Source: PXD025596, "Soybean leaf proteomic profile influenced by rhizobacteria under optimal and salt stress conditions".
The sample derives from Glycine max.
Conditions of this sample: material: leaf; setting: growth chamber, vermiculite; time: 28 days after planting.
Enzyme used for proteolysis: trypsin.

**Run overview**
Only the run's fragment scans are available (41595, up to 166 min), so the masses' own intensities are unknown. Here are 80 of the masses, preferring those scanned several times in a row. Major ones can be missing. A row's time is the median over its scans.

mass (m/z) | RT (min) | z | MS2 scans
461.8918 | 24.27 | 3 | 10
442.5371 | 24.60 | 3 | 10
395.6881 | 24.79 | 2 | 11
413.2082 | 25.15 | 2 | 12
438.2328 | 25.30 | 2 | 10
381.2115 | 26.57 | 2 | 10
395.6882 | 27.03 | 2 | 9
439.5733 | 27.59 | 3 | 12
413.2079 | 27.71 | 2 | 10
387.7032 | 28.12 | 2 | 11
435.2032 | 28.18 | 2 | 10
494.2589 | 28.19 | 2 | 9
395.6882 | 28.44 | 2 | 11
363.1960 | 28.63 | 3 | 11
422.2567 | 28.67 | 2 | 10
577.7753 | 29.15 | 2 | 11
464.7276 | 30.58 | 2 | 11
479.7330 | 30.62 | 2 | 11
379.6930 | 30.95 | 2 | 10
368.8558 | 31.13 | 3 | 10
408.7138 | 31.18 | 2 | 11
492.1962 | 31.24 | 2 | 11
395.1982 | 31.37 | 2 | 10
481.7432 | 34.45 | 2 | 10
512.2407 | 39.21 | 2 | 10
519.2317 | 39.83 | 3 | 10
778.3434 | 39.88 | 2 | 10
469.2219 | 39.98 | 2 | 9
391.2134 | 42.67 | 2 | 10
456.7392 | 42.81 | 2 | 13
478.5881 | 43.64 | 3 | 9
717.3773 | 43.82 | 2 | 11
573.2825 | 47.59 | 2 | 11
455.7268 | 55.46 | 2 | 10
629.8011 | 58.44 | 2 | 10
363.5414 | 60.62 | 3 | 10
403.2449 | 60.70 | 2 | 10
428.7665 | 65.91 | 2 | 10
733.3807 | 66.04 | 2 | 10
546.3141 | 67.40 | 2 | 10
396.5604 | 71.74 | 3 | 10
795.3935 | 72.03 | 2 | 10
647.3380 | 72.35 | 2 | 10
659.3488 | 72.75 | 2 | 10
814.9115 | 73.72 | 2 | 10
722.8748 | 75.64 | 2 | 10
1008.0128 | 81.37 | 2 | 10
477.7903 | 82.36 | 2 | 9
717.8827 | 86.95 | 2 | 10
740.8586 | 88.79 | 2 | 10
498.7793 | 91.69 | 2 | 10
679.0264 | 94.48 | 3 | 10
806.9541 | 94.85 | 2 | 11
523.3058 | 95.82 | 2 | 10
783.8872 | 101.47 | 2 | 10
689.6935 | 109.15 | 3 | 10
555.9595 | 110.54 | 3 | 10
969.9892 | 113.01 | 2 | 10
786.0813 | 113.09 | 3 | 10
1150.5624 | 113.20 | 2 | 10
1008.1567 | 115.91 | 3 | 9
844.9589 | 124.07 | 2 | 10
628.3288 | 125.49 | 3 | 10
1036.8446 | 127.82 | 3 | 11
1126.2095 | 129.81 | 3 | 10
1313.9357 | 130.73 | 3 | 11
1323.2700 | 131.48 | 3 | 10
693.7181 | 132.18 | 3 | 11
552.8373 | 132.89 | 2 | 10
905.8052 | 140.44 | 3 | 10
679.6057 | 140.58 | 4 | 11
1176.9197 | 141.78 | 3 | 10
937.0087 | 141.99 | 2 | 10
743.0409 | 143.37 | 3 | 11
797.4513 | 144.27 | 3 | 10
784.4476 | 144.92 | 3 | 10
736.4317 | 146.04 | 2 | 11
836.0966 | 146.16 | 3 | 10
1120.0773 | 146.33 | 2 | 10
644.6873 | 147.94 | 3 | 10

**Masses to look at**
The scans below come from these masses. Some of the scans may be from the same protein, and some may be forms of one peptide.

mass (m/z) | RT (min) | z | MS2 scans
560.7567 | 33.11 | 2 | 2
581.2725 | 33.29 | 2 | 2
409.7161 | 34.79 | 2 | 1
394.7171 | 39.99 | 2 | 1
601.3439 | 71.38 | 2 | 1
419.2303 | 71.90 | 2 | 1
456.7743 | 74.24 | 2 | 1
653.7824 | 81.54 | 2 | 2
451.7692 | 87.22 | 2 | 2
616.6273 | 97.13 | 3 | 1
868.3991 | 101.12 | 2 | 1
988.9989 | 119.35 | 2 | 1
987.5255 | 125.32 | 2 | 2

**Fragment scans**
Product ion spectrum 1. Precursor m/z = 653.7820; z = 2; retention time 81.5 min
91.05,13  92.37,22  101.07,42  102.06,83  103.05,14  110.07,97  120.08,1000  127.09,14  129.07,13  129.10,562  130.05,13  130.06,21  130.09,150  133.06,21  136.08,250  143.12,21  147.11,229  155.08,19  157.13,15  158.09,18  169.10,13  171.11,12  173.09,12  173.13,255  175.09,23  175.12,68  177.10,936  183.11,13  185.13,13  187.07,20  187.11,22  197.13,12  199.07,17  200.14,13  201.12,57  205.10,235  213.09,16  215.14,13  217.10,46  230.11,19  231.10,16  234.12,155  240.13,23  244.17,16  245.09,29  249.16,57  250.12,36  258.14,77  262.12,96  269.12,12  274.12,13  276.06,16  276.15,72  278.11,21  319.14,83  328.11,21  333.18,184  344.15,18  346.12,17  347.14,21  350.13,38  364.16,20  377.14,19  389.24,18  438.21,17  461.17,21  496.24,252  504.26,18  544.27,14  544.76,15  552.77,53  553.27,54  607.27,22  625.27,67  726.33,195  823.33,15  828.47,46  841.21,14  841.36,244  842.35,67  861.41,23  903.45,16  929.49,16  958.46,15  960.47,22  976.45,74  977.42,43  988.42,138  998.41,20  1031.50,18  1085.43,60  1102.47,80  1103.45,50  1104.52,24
Sequence: GFNFDTEYGEK
Probability: 99%
Peak labels:
147.11  y1
276.15  y2
333.18  y3
496.24  y4
726.33  y6
841.36  y7
988.42  y8
1102.47  y9
205.10  b2
319.14  b3
129.10  y1-H2O
130.09  y1-NH3
258.14  y2-H2O
607.27  y5-H2O
177.10  a2
187.07  internal GE
213.09  internal TE-H2O
231.10  internal TE
234.12  internal FN-CO
262.12  internal FN
328.11  internal DTE-H2O
346.12  internal DTE
350.13  internal EYG
377.14  internal NFD
102.06  E immonium
120.08  F immonium
136.08  Y immonium

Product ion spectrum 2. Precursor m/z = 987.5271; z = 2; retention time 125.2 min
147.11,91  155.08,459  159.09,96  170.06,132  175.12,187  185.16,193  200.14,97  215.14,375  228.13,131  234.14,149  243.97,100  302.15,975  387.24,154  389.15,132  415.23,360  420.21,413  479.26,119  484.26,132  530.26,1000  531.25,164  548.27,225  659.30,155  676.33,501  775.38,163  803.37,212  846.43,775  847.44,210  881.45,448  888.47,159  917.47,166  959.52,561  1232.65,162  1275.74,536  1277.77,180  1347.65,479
Sequence: VLPGFLDC(cam)IIGIQQGESK
Probability: 90%
Peak labels:
147.11  y1
234.14  y2
420.21  y4
548.27  y5
676.33  y6
846.43  y8
959.52  y9
1232.65  y11
1347.65  y12
881.45  y16++
530.26  y5-H2O
531.25  y5-NH3
659.30  y6-NH3
185.16  a2
155.08  internal PG
302.15  internal PGF
415.23  internal LPGF

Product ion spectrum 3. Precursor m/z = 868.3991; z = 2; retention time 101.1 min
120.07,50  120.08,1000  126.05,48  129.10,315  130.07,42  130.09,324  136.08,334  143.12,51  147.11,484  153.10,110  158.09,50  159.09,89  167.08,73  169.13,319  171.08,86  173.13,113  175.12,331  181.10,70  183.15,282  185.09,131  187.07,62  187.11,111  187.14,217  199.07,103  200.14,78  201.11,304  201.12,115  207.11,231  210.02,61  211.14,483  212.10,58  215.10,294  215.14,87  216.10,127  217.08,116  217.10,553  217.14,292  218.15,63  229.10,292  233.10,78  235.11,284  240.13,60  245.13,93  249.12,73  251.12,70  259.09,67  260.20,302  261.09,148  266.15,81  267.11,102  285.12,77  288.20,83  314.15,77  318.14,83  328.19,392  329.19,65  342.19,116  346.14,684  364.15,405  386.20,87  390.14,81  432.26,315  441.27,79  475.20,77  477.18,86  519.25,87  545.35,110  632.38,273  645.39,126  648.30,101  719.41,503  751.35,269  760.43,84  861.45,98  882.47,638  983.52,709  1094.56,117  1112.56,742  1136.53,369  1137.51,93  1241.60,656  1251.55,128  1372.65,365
Sequence: FSEMEETYSSLGSLR
Probability: 99%
Peak labels:
175.12  y1
288.20  y2
432.26  y4
545.35  y5
632.38  y6
719.41  y7
882.47  y8
983.52  y9
1112.56  y10
1241.60  y11
1372.65  y12
751.35  y13++
235.11  b2
364.15  b3
158.09  y1-NH3
1094.56  y10-H2O
217.10  b2-H2O
346.14  b3-H2O
477.18  b4-H2O
207.11  a2
173.13  internal SL-CO
201.12  internal SL
233.10  internal EM-CO
259.09  internal EE
261.09  internal EM
390.14  internal EME
120.08  F immonium
136.08  Y immonium

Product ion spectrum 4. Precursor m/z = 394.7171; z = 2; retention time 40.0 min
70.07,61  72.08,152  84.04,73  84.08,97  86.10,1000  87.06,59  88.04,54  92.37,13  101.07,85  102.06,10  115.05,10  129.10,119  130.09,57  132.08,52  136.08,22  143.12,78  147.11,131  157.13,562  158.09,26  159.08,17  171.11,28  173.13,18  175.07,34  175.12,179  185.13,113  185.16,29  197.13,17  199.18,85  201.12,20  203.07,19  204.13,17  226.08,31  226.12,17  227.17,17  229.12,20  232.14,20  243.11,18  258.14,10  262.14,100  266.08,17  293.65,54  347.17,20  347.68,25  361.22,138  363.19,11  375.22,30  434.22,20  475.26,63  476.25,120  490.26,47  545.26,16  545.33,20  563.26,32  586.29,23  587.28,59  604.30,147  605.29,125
Sequence: ALQDSVR
Probability: 95%
Peak labels:
175.12  y1
361.22  y3
476.25  y4
604.30  y5
185.13  b2
158.09  y1-NH3
586.29  y5-H2O
587.28  y5-NH3
293.65  y5-H2O++
157.13  a2
175.07  internal DS-CO
203.07  internal DS
72.08  V immonium
84.04  Q-NH3 immonium
86.10  L/I immonium
88.04  D immonium
101.07  Q immonium

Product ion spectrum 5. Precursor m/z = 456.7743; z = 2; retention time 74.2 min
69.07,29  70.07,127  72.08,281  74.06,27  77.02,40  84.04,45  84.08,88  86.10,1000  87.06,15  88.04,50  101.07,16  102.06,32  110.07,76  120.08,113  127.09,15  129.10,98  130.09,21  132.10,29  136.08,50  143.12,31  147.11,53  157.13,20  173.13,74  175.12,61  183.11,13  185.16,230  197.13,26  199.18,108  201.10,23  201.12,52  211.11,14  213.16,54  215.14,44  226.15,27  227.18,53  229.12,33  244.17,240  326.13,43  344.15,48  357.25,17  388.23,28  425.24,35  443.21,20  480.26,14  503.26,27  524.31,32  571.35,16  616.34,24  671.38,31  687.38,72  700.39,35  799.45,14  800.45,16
Sequence: IVEVDIPK
Probability: 99%
Peak labels:
147.11  y1
244.17  y2
357.25  y3
571.35  y5
700.39  y6
213.16  b2
129.10  y1-H2O
130.09  y1-NH3
226.15  y2-H2O
185.16  a2
201.12  internal VE-CO
211.11  internal VE-H2O
229.12  internal VE
344.15  internal EVD
425.24  internal VDIP
443.21  internal VEVD
70.07  P immonium
72.08  V immonium
84.04  E-H2O immonium
84.08  K-NH3 immonium
86.10  L/I immonium
88.04  D immonium
102.06  E immonium
Further peaks fit a co-eluting peptide: ILALDVNR/2 at m/z 457.28, with y1 175.12, b2 227.18, y3 388.23, y4 503.26, y5 616.34, y6 687.38

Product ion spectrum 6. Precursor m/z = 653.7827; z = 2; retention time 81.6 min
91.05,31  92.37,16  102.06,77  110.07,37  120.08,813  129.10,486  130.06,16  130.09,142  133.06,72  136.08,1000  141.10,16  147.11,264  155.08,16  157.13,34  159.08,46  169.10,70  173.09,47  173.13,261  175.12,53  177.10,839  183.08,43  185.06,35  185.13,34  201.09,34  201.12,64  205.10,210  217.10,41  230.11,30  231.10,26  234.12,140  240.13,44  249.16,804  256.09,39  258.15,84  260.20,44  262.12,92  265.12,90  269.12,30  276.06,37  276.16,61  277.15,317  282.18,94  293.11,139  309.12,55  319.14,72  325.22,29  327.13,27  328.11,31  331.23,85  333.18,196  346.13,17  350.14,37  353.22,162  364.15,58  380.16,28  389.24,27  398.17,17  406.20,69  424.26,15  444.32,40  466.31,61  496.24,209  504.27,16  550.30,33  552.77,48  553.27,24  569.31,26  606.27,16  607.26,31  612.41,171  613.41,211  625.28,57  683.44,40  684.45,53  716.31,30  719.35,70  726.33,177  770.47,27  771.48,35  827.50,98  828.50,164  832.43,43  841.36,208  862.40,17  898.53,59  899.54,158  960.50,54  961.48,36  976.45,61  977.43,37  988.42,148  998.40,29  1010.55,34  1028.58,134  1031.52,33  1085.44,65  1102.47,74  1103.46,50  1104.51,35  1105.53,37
Same precursor as scan 1 and at about the same time. Recurring here: that scan's y1, y2, y3, y4, y6, y7, y8 and y9.
Sequence: GFNFDTEYGEK
Probability: 99%
Peak labels:
147.11  y1
276.16  y2
333.18  y3
496.24  y4
625.28  y5
726.33  y6
841.36  y7
988.42  y8
1102.47  y9
205.10  b2
319.14  b3
129.10  y1-H2O
130.09  y1-NH3
258.15  y2-H2O
1085.44  y9-NH3
177.10  a2
231.10  internal TE
234.12  internal FN-CO
262.12  internal FN
265.12  internal EY-CO
293.11  internal EY
350.14  internal EYG
102.06  E immonium
120.08  F immonium
136.08  Y immonium
Further peaks fit a co-eluting peptide: LYEAGSAPALAIK/2 at m/z 652.37, with y2 260.20, b2 277.15, y3 331.23, b3 406.20, y4 444.32, y6 612.41, y9 827.50, y10 898.53

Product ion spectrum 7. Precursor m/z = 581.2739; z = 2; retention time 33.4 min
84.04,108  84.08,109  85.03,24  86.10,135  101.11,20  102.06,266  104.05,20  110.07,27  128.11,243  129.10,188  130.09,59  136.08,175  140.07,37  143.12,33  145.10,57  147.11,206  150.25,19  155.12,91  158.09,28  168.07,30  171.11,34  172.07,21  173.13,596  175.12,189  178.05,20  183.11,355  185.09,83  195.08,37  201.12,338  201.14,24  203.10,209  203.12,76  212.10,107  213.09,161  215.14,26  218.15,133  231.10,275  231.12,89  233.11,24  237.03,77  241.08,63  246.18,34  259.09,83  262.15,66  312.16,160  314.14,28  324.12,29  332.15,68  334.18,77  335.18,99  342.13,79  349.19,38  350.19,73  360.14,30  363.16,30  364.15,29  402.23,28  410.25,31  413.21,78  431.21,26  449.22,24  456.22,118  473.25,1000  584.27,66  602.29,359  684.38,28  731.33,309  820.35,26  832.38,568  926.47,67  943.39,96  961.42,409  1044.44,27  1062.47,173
Sequence: VTETEEPNSR
Probability: 99%
Peak labels:
175.12  y1
262.15  y2
473.25  y4
602.29  y5
731.33  y6
832.38  y7
961.42  y8
1062.47  y9
201.12  b2
431.21  b4
158.09  y1-NH3
456.22  y4-NH3
584.27  y5-H2O
183.11  b2-H2O
312.16  b3-H2O
413.21  b4-H2O
173.13  a2
203.10  internal TE-CO
212.10  internal PN
213.09  internal TE-H2O
231.10  internal TE
241.08  internal EE-H2O
259.09  internal EE
314.14  internal TET-H2O
332.15  internal TET
342.13  internal ETE-H2O
360.14  internal ETE
84.04  E-H2O immonium
102.06  E immonium

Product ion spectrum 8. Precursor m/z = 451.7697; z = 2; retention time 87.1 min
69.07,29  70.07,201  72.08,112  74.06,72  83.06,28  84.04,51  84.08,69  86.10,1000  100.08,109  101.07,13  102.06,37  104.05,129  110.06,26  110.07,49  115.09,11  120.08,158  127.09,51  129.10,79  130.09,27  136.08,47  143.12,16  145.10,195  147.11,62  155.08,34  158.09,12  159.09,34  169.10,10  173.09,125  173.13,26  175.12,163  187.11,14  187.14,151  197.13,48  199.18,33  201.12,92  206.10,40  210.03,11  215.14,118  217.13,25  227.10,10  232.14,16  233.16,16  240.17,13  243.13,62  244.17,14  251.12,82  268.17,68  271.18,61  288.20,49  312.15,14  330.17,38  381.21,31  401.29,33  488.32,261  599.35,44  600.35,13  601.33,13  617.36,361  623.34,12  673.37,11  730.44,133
Sequence: ATIESILR
Probability: 99%
Peak labels:
175.12  y1
288.20  y2
401.29  y3
488.32  y4
617.36  y5
730.44  y6
173.09  b2
158.09  y1-NH3
271.18  y2-NH3
599.35  y5-H2O
155.08  b2-H2O
268.17  b3-H2O
145.10  a2
173.13  internal SI-CO
187.14  internal TI-CO
197.13  internal TI-H2O
201.12  internal SI
215.14  internal TI
243.13  internal IE
312.15  internal IES-H2O
330.17  internal IES
74.06  T immonium
84.04  E-H2O immonium
86.10  L/I immonium
102.06  E immonium

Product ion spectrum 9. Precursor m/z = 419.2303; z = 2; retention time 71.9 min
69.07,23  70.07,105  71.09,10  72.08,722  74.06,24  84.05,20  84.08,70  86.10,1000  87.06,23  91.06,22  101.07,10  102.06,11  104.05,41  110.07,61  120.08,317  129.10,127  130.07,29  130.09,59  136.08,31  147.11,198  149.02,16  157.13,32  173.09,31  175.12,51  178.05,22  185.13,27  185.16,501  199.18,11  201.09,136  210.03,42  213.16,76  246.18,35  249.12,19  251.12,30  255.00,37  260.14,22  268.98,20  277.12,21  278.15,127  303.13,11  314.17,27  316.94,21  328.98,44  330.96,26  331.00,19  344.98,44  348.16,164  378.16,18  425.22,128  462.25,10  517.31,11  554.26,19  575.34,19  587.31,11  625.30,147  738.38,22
Sequence: VIAEFMK
Probability: 99%
Peak labels:
147.11  y1
278.15  y2
425.22  y3
554.26  y4
625.30  y5
738.38  y6
213.16  b2
129.10  y1-H2O
130.09  y1-NH3
260.14  y2-H2O
185.16  a2
157.13  internal IA-CO
173.09  internal AE-CO
185.13  internal IA
201.09  internal AE
249.12  internal EF-CO
277.12  internal EF
314.17  internal IAE
348.16  internal AEF
72.08  V immonium
84.05  E-H2O immonium
84.08  K-NH3 immonium
86.10  L/I immonium
102.06  E immonium
104.05  M immonium
120.08  F immonium

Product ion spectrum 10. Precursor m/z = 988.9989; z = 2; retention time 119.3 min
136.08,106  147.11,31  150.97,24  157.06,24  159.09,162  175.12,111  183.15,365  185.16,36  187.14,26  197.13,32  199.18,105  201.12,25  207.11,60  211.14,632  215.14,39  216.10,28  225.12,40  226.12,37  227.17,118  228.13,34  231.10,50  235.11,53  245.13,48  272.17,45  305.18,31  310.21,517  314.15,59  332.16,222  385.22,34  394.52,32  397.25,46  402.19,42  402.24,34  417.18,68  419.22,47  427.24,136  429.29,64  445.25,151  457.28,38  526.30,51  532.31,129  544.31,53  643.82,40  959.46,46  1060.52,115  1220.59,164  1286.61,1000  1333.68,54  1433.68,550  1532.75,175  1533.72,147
Sequence: SFPLVFPETWNQENLR
Probability: 99%
Peak labels:
175.12  y1
402.24  y3
959.46  y7
1060.52  y8
1286.61  y10
643.82  y10++
1433.68  y11
1532.75  y12
235.11  b2
332.16  b3
445.25  b4
544.31  b5
385.22  y3-NH3
314.15  b3-H2O
427.24  b4-H2O
526.30  b5-H2O
207.11  a2
183.15  internal PL-CO
211.14  internal PL
228.13  internal NL
231.10  internal ET
245.13  internal FP
310.21  internal PLV
417.18  internal ETW
159.09  W immonium

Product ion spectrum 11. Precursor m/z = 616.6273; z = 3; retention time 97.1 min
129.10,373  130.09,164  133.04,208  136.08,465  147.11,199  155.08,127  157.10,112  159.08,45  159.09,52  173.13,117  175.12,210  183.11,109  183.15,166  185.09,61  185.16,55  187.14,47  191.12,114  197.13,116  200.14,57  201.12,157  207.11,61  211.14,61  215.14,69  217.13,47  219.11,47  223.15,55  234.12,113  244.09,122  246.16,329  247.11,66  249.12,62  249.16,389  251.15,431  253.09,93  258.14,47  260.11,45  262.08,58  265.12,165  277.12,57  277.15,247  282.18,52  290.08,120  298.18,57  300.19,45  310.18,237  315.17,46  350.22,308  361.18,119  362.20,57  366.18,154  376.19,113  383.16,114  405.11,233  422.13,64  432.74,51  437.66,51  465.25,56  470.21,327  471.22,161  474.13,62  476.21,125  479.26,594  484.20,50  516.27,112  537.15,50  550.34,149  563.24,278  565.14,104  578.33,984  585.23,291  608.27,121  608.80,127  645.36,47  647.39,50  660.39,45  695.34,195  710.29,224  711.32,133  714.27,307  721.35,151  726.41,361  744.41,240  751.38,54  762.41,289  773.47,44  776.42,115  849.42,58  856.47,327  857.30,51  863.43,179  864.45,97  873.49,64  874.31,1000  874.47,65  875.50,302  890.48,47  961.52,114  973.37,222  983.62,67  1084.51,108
Sequence: LHVEVPSLVC(cam)EDC(cam)YK
Probability: 99%
Peak labels:
147.11  y1
310.18  y2
470.21  y3
585.23  y4
714.27  y5
874.31  y6
437.66  y6++
973.37  y7
251.15  b2
350.22  b3
479.26  b4
578.33  b5
762.41  b7
875.50  b8
129.10  y1-H2O
130.09  y1-NH3
744.41  b7-H2O
223.15  a2
550.34  a5
157.10  internal PS-CO
173.13  internal SL-CO
183.11  internal SL-H2O
185.09  internal PS
197.13  internal VP
201.12  internal SL
260.11  internal VC(cam)
262.08  internal C(cam)E-CO
282.18  internal SLV-H2O
290.08  internal C(cam)E
298.18  internal PSL
300.19  internal SLV
366.18  internal HVE
405.11  internal C(cam)ED
465.25  internal HVEV
565.14  internal C(cam)EDC(cam)
133.04  C(cam) immonium
136.08  Y immonium
Further peaks fit a co-eluting peptide: SELLHDPAFEFSDDAR/3 at m/z 616.95, with y1 175.12, y2 246.16, y3 361.18, y4 476.21, y5 563.24, b6 695.34, b8 863.43

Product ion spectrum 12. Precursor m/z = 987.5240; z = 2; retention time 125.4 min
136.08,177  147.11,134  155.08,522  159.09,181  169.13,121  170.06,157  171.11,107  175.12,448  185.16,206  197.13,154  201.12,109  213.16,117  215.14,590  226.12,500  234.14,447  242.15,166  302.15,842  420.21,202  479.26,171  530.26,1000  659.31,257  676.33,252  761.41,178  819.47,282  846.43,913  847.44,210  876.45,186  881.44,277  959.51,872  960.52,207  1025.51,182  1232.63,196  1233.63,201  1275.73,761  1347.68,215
The same precursor as scan 2 and at about the same time. Shared peaks include scan 2's y1, y2, y4, y6, y8, y9, y11 and y16++.
Sequence: VLPGFLDC(cam)IIGIQQGESK
Probability: 99%
Peak labels:
147.11  y1
234.14  y2
420.21  y4
676.33  y6
846.43  y8
959.51  y9
1232.63  y11
881.44  y16++
213.16  b2
530.26  y5-H2O
185.16  a2
155.08  internal PG
171.11  internal IG
242.15  internal IQ
302.15  internal PGF
1233.63  y11 isotope

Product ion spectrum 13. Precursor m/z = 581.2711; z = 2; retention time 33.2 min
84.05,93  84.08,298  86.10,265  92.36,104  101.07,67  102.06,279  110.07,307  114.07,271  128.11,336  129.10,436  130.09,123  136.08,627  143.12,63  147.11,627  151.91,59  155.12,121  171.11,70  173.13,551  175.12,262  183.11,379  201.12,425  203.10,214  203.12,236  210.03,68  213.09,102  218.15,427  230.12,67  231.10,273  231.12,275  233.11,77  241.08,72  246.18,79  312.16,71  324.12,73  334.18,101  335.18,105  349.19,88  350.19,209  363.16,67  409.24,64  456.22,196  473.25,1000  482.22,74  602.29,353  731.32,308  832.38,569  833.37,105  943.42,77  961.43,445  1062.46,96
Same precursor as scan 7 and at about the same time. Recurring here: that scan's b2, y1, y4, y5, y6, y7, y8 and y9.
Sequence: VTETEEPNSR
Probability: 99%
Peak labels:
175.12  y1
473.25  y4
602.29  y5
731.32  y6
832.38  y7
961.43  y8
1062.46  y9
201.12  b2
456.22  y4-NH3
943.42  y8-H2O
183.11  b2-H2O
312.16  b3-H2O
173.13  a2
203.10  internal TE-CO
213.09  internal TE-H2O
231.10  internal TE
84.05  E-H2O immonium
102.06  E immonium

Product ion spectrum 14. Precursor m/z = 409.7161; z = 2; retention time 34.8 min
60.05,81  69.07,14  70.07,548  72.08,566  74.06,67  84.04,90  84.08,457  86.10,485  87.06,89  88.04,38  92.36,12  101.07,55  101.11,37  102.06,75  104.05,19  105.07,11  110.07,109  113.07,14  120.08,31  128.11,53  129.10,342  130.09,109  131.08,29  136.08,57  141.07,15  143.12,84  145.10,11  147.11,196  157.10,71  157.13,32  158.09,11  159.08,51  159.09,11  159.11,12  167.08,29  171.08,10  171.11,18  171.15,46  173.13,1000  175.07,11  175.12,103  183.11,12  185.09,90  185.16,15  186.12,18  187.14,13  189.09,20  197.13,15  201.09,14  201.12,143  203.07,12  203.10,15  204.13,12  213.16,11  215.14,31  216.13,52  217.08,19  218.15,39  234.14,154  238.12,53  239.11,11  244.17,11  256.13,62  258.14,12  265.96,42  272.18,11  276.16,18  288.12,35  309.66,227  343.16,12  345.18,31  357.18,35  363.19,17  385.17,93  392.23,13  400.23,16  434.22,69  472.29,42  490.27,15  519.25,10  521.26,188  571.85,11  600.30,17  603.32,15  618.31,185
Sequence: SIPSAESK
Probability: 99%
Peak labels:
147.11  y1
234.14  y2
363.19  y3
434.22  y4
521.26  y5
618.31  y6
309.66  y6++
201.12  b2
129.10  y1-H2O
130.09  y1-NH3
216.13  y2-H2O
345.18  y3-H2O
600.30  y6-H2O
183.11  b2-H2O
60.05  a1
173.13  a2
131.08  internal SA-CO
141.07  internal SA-H2O
157.10  internal PS-CO
159.08  internal SA
167.08  internal PS-H2O
185.09  internal PS
189.09  internal ES-CO
201.09  internal AE
217.08  internal ES
238.12  internal PSA-H2O
256.13  internal PSA
288.12  internal SAE
385.17  internal PSAE
70.07  P immonium
84.04  E-H2O immonium
84.08  K-NH3 immonium
86.10  L/I immonium
101.11  K immonium
102.06  E immonium

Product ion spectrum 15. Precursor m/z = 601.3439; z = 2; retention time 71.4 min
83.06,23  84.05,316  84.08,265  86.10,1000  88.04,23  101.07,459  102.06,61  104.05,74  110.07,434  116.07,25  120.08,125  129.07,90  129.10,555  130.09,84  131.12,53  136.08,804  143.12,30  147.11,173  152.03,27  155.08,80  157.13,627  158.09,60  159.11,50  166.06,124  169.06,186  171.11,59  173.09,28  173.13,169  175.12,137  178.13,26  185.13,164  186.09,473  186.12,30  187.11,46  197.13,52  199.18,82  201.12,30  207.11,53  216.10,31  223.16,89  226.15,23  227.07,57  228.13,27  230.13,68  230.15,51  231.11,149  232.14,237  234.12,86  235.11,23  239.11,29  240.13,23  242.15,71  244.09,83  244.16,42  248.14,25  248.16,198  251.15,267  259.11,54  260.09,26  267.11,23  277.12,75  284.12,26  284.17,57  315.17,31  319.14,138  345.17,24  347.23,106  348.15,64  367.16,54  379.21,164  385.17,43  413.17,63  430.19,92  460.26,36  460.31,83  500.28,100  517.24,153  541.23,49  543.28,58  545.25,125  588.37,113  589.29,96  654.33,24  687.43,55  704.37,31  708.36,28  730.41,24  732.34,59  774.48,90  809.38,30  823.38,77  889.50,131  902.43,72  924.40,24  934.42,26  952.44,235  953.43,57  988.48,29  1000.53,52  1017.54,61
Sequence: ALQDSVQIVTK
Probability: 99%
Peak labels:
147.11  y1
248.16  y2
347.23  y3
460.31  y4
588.37  y5
687.43  y6
774.48  y7
889.50  y8
185.13  b2
129.10  y1-H2O
130.09  y1-NH3
230.15  y2-H2O
1000.53  y9-NH3
500.28  y9-H2O++
157.13  a2
315.17  internal SVQ
430.19  internal QDSV
84.05  Q-NH3 immonium
84.08  K-NH3 immonium
86.10  L/I immonium
88.04  D immonium
101.07  Q immonium

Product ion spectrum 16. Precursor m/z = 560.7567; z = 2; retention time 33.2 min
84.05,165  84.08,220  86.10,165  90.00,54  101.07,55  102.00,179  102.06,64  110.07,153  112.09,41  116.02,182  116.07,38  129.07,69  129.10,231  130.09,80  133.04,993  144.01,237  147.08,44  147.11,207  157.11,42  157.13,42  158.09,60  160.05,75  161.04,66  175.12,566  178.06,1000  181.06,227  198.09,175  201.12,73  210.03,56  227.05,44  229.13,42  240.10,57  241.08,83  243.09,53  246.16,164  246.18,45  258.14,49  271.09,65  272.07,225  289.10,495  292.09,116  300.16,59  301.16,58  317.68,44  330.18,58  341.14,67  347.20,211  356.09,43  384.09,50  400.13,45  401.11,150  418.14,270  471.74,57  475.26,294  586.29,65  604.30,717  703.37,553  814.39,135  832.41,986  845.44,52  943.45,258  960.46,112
Sequence: C(cam)QEVEQTAR
Probability: 99%
Peak labels:
175.12  y1
246.16  y2
347.20  y3
475.26  y4
604.30  y5
703.37  y6
832.41  y7
289.10  b2
418.14  b3
157.11  y1-H2O
158.09  y1-NH3
229.13  y2-NH3
330.18  y3-NH3
586.29  y5-H2O
943.45  y8-NH3
471.74  y8-H2O++
271.09  b2-H2O
272.07  b2-NH3
400.13  b3-H2O
401.11  b3-NH3
133.04  a1
84.05  E-H2O immonium
101.07  Q immonium
102.06  E immonium
112.09  R-NH3 immonium

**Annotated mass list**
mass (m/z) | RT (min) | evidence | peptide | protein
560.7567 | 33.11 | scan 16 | C(cam)QEVEQTAR | peptidylprolyl isomerase (I1M6M4)
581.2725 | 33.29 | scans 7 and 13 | VTETEEPNSR | a variant or close relative of peptidylprolyl isomerase (I1M6M4)
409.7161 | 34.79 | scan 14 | SIPSAESK | peptidylprolyl isomerase (I1M6M4)
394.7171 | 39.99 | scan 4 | ALQDSVR | peptidylprolyl isomerase (I1M6M4)
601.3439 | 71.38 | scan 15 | ALQDSVQIVTK | a variant or close relative of peptidylprolyl isomerase (I1M6M4)
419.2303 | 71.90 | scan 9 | VIAEFMK | peptidylprolyl isomerase (I1M6M4)
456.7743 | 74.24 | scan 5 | IVEVDIPK | a variant or close relative of peptidylprolyl isomerase (I1M6M4)
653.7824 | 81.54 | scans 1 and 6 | GFNFDTEYGEK | peptidylprolyl isomerase (I1M6M4)
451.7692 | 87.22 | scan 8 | ATIESILR | peptidylprolyl isomerase (I1M6M4)
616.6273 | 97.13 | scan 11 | LHVEVPSLVC(cam)EDC(cam)YK | peptidylprolyl isomerase (I1M6M4)
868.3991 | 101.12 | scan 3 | FSEMEETYSSLGSLR | peptidylprolyl isomerase (I1M6M4)
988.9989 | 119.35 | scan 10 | SFPLVFPETWNQENLR | peptidylprolyl isomerase (I1M6M4)
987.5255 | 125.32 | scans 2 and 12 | VLPGFLDC(cam)IIGIQQGESK | peptidylprolyl isomerase (I1M6M4)

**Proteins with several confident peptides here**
- Scans 1, 2, 3, 4, 5, 6, 7, 8, 9, 10, 11, 12, 13, 14, 15 and 16: 13 peptides of peptidylprolyl isomerase (LOC100812597, I1M6M4) or of its close relatives.